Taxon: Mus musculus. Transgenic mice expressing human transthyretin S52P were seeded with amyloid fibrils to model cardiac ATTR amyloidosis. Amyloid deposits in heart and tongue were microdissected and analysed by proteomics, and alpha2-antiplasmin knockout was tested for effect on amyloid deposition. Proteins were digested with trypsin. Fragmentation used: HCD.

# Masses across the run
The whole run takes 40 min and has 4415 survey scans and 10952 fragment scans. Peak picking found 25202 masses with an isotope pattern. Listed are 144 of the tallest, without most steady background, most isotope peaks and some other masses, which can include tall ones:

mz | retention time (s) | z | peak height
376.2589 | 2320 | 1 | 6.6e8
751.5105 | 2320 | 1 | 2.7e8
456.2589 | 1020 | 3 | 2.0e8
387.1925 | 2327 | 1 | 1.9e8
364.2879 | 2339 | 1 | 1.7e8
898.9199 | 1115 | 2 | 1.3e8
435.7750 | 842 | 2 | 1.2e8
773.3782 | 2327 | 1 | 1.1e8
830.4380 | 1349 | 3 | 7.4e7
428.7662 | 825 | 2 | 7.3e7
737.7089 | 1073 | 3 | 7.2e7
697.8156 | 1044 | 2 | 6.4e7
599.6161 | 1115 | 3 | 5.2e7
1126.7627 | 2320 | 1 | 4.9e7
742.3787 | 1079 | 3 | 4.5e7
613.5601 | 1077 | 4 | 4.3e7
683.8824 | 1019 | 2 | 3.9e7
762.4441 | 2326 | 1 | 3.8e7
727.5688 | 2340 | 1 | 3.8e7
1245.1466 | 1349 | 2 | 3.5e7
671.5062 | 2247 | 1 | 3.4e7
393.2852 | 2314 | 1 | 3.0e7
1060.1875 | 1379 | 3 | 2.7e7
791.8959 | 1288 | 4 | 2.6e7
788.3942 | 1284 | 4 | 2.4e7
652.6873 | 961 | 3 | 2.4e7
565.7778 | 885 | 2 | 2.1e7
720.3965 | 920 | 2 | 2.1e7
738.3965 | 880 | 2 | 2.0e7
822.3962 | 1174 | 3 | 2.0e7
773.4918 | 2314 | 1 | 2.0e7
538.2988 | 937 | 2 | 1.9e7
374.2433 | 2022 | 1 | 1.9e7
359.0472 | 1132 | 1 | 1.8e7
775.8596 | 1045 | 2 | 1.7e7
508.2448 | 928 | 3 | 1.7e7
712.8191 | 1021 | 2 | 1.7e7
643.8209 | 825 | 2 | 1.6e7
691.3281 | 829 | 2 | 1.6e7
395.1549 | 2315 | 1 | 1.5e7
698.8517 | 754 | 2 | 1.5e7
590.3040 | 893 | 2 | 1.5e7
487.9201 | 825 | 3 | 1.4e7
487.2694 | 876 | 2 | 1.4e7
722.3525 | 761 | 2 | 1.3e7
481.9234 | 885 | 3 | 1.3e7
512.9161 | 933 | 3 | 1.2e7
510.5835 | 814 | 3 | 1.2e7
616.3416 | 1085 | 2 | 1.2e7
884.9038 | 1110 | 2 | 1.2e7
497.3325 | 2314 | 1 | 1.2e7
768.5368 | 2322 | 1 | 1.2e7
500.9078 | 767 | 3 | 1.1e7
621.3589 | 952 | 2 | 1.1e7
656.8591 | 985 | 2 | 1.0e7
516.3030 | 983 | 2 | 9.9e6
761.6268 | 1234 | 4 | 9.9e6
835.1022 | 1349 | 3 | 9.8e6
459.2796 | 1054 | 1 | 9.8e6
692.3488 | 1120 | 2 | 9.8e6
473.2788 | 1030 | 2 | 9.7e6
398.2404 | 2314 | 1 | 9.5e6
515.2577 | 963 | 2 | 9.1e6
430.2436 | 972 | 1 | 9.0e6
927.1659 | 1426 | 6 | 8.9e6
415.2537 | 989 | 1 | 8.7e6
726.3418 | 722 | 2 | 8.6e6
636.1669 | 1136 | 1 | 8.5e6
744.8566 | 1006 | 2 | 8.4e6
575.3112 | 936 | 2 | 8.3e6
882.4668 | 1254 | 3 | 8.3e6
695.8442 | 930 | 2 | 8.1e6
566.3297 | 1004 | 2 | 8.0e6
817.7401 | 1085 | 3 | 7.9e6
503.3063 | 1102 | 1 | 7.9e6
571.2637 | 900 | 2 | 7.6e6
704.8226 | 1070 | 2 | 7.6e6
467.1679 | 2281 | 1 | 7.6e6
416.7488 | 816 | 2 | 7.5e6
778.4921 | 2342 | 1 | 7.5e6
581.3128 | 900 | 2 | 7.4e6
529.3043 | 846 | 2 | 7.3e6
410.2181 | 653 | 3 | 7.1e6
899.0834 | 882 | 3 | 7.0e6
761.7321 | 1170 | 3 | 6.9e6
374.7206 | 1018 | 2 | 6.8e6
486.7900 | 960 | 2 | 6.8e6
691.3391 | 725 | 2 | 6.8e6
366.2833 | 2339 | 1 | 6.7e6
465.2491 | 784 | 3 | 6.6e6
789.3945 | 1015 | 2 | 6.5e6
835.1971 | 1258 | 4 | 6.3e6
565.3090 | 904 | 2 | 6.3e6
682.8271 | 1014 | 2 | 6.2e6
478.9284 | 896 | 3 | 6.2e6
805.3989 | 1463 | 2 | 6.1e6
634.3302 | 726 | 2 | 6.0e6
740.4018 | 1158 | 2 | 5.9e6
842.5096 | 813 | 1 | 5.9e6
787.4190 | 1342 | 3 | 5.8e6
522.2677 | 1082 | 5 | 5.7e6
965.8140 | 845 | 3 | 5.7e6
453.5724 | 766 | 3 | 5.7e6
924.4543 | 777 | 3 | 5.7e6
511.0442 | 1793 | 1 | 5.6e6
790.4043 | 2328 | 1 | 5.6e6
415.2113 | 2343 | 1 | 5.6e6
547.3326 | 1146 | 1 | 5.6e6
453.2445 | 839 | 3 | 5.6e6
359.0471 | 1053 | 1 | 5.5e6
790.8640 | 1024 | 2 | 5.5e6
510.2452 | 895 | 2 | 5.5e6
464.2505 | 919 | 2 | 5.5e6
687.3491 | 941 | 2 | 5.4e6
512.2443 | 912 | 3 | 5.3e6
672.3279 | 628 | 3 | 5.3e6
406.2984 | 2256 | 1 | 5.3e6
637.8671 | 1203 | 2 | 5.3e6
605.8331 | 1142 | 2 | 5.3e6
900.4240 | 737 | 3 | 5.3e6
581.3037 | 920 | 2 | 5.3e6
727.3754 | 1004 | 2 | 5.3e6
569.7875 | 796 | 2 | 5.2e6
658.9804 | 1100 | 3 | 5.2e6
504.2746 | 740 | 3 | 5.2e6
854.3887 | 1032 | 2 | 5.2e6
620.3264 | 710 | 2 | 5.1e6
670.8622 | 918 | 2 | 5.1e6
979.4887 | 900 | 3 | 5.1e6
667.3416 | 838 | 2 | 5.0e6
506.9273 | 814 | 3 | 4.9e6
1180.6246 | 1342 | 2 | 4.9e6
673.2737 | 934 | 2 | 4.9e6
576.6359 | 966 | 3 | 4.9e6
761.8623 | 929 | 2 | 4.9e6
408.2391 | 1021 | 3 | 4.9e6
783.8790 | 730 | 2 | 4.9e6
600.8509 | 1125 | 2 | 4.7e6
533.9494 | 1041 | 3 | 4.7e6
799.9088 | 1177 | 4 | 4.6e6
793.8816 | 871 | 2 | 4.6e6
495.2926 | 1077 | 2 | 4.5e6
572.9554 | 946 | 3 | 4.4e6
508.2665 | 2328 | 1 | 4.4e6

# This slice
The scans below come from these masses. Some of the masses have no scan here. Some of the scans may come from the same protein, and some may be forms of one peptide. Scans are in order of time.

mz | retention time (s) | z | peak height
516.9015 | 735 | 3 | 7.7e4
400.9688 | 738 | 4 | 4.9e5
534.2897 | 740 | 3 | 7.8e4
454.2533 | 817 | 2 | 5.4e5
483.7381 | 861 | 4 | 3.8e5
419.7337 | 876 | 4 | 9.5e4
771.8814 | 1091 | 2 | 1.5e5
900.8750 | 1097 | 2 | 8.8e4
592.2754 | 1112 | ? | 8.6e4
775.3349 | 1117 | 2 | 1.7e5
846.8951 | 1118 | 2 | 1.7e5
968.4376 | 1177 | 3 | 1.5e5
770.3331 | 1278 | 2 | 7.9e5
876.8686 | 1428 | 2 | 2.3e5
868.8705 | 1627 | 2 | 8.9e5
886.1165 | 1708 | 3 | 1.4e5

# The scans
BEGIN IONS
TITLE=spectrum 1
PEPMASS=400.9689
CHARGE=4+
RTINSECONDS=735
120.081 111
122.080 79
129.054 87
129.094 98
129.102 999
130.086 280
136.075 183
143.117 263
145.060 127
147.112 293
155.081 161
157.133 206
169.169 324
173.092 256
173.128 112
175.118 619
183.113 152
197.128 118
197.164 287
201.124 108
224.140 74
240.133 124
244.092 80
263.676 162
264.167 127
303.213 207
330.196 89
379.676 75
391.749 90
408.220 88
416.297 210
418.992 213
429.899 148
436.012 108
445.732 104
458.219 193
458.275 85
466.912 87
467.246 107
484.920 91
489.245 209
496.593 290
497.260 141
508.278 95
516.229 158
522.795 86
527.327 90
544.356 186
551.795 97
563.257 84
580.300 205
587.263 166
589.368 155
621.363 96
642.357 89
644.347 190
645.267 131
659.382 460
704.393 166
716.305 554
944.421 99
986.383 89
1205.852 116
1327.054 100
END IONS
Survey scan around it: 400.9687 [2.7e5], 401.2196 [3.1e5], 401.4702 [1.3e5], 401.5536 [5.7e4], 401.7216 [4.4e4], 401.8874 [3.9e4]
Assignments: 175.118 [y1], 303.213 [y2], 416.297 [y3], 544.356 [y4], 580.300 [y9 2+], 644.347 [y10 2+], 429.899 [y10 3+], 496.593 [y12 3+], 527.327 [y4-NH3], 264.167 [y4-NH3 2+], 157.133 [a2]
Best candidate: IAEKDEEIEQLKR, probability 99%

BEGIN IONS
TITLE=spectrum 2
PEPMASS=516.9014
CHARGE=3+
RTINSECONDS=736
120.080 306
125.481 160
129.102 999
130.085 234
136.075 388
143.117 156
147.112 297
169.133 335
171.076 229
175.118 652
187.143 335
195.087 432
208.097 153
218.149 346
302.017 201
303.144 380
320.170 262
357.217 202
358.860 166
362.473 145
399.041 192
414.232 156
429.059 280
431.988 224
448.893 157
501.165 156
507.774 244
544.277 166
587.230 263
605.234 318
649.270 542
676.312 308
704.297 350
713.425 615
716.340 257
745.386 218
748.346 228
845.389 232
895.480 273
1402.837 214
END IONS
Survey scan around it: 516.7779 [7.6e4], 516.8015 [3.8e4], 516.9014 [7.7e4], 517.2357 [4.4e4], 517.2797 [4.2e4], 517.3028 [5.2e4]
Assignments: 175.118 [y1], 649.270 [y6], 748.346 [y7], 845.389 [y8], 208.097 [b3 2+], 605.234 [b5], 704.297 [b6], 587.230 [b5-H2O]
Best candidate: REECSVPVCGQEGR, probability 90%

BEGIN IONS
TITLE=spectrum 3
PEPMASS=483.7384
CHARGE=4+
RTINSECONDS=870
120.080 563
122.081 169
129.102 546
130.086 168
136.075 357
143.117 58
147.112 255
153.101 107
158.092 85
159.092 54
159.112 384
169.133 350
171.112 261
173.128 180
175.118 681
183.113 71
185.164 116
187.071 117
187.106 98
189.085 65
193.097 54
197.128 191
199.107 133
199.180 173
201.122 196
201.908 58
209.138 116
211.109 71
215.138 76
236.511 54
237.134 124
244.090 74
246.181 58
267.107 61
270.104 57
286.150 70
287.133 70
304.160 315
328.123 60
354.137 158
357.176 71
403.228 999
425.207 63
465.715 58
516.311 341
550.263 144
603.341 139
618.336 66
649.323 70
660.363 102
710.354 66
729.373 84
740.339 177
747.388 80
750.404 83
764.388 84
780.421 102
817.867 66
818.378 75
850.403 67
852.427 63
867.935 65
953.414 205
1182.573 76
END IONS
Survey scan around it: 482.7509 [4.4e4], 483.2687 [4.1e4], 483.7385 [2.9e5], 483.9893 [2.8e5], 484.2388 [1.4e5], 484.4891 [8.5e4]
Assignments: 175.118 [y1], 304.160 [y2], 403.228 [y3], 516.311 [y4], 603.341 [y5], 660.363 [y6], 747.388 [y7], 850.403 [y8], 953.414 [y9], 199.107 [b2], 158.092 [y1-NH3], 286.150 [y2-H2O], 287.133 [y2-NH3], 171.112 [a2], 354.137 [SEH internal], 649.323 [PVSEHV internal]
Best candidate: TPVSEHVTKCCSGSLVER, probability 99%

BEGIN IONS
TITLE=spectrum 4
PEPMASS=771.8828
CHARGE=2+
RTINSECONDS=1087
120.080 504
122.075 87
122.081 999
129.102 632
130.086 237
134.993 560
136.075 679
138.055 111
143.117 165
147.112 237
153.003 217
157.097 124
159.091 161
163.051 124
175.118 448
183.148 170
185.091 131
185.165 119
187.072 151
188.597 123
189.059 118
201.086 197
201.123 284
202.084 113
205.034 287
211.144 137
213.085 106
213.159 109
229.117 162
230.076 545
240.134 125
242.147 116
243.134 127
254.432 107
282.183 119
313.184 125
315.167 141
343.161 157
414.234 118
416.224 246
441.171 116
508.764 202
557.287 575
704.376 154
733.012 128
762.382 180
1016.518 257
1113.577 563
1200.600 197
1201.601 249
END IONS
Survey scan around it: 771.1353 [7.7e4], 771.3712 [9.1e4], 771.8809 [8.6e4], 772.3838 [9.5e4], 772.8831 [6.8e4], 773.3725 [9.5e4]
Assignments: 175.118 [y1], 1016.518 [y9], 508.764 [y9 2+], 1113.577 [y10], 557.287 [y10 2+], 1200.600 [y11], 230.076 [b2], 343.161 [b3], 202.084 [a2], 315.167 [a3], 1201.601 [y11 M+1]
Best candidate: DNLSPPLGQCLTER, probability 90%

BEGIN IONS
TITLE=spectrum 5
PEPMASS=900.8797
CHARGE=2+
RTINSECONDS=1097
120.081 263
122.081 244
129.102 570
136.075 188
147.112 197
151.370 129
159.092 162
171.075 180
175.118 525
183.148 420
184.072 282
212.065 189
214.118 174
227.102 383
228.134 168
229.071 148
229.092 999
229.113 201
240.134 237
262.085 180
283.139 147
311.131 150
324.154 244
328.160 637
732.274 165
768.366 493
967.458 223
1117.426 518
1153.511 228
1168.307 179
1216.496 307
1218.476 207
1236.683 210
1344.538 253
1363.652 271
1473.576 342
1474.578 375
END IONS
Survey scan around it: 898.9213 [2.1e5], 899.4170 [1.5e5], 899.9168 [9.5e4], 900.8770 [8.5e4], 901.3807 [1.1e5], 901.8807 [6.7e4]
Assignments: 175.118 [y1], 1117.426 [y10], 1216.496 [y11], 1344.538 [y12], 1473.576 [y13], 229.092 [b2], 328.160 [b3], 212.065 [b2-NH3], 311.131 [b3-NH3], 120.081 [F immonium], 1474.578 [y13 M+1]
Best candidate: NNVEQVCCSFECQAAR, probability 90%

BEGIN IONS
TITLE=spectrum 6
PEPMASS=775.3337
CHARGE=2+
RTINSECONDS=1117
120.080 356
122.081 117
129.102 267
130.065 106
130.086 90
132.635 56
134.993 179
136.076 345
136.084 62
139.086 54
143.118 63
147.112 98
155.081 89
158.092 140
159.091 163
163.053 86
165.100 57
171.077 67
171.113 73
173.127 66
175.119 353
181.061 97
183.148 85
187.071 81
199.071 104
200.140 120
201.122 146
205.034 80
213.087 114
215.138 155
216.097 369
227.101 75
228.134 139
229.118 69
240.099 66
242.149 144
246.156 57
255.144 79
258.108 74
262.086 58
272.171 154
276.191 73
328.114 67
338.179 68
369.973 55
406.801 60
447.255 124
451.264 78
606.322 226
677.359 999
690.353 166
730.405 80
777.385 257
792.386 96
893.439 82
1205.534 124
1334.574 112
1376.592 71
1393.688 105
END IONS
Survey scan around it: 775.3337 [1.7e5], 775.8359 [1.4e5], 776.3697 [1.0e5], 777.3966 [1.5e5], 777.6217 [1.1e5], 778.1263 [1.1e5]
Assignments: 175.119 [y1], 338.179 [y2], 451.264 [y3], 677.359 [y5], 792.386 [y6], 1205.534 [y9], 1334.574 [y10], 216.097 [b2], 158.092 [y1-NH3], 199.071 [b2-NH3], 328.114 [b3-NH3], 213.087 [DP internal], 227.101 [PE internal], 240.099 [QE-H2O internal], 258.108 [QE internal], 120.080 [F immonium], 136.076 [Y immonium]
Best candidate: SQECYFDPELYR, probability 99%

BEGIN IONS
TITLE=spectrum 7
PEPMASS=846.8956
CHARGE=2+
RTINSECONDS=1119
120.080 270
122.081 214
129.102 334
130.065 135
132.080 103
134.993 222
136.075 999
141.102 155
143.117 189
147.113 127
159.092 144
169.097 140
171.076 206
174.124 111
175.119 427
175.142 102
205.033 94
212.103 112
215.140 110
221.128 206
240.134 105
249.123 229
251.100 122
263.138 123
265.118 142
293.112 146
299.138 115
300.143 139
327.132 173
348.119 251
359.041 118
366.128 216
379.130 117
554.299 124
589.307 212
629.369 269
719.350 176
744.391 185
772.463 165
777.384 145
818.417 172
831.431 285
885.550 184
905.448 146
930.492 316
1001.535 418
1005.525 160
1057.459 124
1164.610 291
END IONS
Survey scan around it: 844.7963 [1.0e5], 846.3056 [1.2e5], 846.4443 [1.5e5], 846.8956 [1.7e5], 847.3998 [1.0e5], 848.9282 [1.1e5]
Assignments: 175.119 [y1], 629.369 [y6], 744.391 [y7], 831.431 [y8], 930.492 [y9], 1001.535 [y10], 1164.610 [y11], 366.128 [b3], 348.119 [b3-H2O], 136.075 [Y immonium]
Best candidate: DSYYYAVSDLQVGGR, probability 99%

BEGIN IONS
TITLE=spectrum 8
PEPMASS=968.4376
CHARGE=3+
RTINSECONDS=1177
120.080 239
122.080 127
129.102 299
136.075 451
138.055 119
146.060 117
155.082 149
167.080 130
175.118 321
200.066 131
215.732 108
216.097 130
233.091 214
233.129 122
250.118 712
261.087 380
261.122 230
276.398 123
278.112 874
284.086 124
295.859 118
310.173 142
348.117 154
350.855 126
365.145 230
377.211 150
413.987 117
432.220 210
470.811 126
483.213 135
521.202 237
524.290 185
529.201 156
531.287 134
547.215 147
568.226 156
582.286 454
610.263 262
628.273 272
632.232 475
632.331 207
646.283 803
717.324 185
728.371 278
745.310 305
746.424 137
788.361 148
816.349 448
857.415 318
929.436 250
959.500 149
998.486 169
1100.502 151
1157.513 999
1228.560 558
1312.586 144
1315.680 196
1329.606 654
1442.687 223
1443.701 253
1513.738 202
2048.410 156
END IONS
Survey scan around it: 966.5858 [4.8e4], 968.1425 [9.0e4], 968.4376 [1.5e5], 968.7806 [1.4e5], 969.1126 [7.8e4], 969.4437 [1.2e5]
Assignments: 175.118 [y1], 377.211 [y3], 524.290 [y4], 728.371 [y6], 857.415 [y7], 1100.502 [y9], 1157.513 [y10], 1228.560 [y11], 1329.606 [y12], 1442.687 [y13], 1513.738 [y14], 547.215 [b6], 646.283 [b7], 1312.586 [y12-NH3], 529.201 [b6-H2O], 582.286 [b7-CH4SO], 628.273 [b7-H2O], 632.232 [PGDSM(+15.99)Q internal], 120.080 [F immonium], 1443.701 [y13 M+1]
Best candidate: M(+15.99)GPSSAVPGDSM(+15.99)QLAITAGNEEGFFTTR, probability 85% / M(+15.99)GPSSAVP(+15.99)GDSMQLAITAGNEEGFFTTR, probability 5%

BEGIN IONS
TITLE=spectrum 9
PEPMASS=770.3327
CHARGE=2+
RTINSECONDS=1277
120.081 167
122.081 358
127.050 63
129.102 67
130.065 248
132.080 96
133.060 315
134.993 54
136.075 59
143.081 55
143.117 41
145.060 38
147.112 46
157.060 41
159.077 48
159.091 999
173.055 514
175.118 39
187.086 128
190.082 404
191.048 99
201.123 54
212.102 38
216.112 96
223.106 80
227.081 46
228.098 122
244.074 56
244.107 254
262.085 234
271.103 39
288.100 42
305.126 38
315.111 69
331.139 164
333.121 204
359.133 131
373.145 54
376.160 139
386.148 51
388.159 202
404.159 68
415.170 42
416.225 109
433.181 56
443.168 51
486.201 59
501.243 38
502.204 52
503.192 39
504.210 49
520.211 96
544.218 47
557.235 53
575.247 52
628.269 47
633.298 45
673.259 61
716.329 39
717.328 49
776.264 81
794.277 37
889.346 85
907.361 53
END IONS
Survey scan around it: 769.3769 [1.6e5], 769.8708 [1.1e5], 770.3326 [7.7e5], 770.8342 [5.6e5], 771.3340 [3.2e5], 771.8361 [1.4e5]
Assignments: 133.060 [y1], 190.082 [y2], 376.160 [y3], 433.181 [y4], 520.211 [y5], 633.298 [y6], 191.048 [b2], 262.085 [b3], 333.121 [b4], 404.159 [b5], 794.277 [b9], 907.361 [b10], 173.055 [y2-NH3], 359.133 [y3-NH3], 415.170 [y4-H2O], 502.204 [y5-H2O], 244.074 [b3-H2O], 315.111 [b4-H2O], 386.148 [b5-H2O], 443.168 [b6-H2O], 544.218 [b7-H2O], 673.259 [b8-H2O], 776.264 [b9-H2O], 889.346 [b10-H2O], 305.126 [a4], 127.050 [SG-H2O internal], 143.081 [AA internal], 145.060 [SG internal], 159.077 [GT internal], 201.123 [IS internal], 216.112 [GW-CO internal], 244.107 [GW internal], 331.139 [SGW internal], 388.159 [SGWG internal], 159.091 [W immonium]
Best candidate: SCAAAGTECLISGWGN, probability 99%

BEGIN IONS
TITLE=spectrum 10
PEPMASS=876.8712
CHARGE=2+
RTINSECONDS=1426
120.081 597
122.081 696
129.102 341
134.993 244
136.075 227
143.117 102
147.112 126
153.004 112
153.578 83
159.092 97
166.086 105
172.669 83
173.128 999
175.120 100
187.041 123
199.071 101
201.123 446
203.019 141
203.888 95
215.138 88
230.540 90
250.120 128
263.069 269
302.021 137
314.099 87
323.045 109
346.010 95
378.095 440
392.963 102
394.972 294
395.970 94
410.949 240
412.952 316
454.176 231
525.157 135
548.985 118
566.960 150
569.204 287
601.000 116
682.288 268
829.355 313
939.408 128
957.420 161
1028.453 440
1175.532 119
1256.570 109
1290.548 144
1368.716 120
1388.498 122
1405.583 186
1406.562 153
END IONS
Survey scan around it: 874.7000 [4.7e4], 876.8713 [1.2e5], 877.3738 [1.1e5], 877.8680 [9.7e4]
Assignments: 147.112 [y1], 250.120 [y2], 454.176 [y4], 569.204 [y5], 682.288 [y6], 829.355 [y7], 957.420 [y8], 1028.453 [y9], 1175.532 [y10], 1290.548 [y11], 1405.583 [y12], 201.123 [b2], 129.102 [y1-H2O], 939.408 [y8-H2O], 173.128 [a2], 263.069 [M(+15.99)D internal], 378.095 [M(+15.99)DD internal], 120.081 [F immonium]
Best candidate: TVM(+15.99)DDFAQFLDTCCK, probability 99%

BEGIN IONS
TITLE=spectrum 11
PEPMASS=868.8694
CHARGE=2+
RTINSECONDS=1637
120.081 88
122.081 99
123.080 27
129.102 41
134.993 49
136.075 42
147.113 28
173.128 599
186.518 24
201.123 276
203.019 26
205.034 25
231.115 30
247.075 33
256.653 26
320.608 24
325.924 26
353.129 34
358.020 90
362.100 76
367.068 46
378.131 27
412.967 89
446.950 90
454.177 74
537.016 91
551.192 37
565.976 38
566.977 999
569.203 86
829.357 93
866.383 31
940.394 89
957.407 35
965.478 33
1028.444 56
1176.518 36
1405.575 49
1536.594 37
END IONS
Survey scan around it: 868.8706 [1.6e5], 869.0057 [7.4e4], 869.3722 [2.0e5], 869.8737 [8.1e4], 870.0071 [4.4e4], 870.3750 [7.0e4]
Relative to scan 10, this peptide measures about 16.00 Da lighter. Shared peaks include scan 10's b2, y1, y4, y5, y7, y8, y9 and y12.
Assignments: 147.113 [y1], 353.129 [y3], 454.177 [y4], 569.203 [y5], 829.357 [y7], 957.407 [y8], 1028.444 [y9], 1405.575 [y12], 1536.594 [y13], 201.123 [b2], 129.102 [y1-H2O], 551.192 [y5-H2O], 940.394 [y8-NH3], 173.128 [a2], 231.115 [VM internal], 247.075 [MD internal], 362.100 [MDD internal], 378.131 [DDF internal], 120.081 [F immonium]
Best candidate: TVMDDFAQFLDTCCK, probability 99%

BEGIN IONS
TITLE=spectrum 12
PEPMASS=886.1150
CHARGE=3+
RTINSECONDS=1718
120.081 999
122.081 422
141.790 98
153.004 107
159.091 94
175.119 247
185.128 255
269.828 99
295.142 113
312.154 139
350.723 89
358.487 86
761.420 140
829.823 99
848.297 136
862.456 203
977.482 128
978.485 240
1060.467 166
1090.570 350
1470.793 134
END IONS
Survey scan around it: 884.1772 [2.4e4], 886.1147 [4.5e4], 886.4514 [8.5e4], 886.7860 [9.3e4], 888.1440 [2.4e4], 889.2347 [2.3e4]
Assignments: 175.119 [y1], 761.420 [y7], 862.456 [y8], 977.482 [y9], 1090.570 [y10], 185.128 [b2], 1060.467 [b10], 295.142 [FF internal], 312.154 [PVD internal], 120.081 [F immonium]
Best candidate: AIAFQDCPVDLFFVLDTSESVALR, probability 90%

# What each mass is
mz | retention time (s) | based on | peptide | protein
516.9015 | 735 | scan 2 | REECSVPVCGQEGR | F2
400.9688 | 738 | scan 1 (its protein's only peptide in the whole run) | IAEKDEEIEQLKR | Myh3 (rests on one peptide)
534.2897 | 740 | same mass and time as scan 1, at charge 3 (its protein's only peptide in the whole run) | IAEKDEEIEQLKR | Myh3 (rests on one peptide)
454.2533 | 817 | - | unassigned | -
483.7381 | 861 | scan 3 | TPVSEHVTKCCSGSLVER | Alb
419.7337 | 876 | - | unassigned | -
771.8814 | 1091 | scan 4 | DNLSPPLGQCLTER | F2
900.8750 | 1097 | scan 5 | NNVEQVCCSFECQAAR | Col6a1
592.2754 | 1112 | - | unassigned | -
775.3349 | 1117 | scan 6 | SQECYFDPELYR | Lamc1
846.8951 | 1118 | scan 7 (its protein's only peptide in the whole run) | DSYYYAVSDLQVGGR | Ntn1 (rests on one peptide)
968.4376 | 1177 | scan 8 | M(+15.99)GPSSAVPGDSM(+15.99)QLAITAGNEEGFFTTR (site uncertain) | Fbln1
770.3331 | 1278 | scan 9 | SCAAAGTECLISGWGN | Trypsin (P00761) of Sus scrofa, a contaminant
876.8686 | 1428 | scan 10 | TVM(+15.99)DDFAQFLDTCCK | Alb
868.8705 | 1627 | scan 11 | TVMDDFAQFLDTCCK | Alb
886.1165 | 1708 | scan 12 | AIAFQDCPVDLFFVLDTSESVALR | Col6a1

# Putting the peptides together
- Scans 2 and 4: 2 peptides of Prothrombin (F2, P19221). These scans cover residues 179-192 and 206-219 of its 618 residues.
- Scans 3, 10 and 11: 2 peptides of Albumin (Alb, P07724). These scans cover residues 491-508 and 570-584 of its 608 residues.
- Scans 5 and 12: 2 peptides of Collagen alpha-1(VI) chain (Col6a1, Q04857). These scans cover residues 27-50 and 240-255 of its 1025 residues.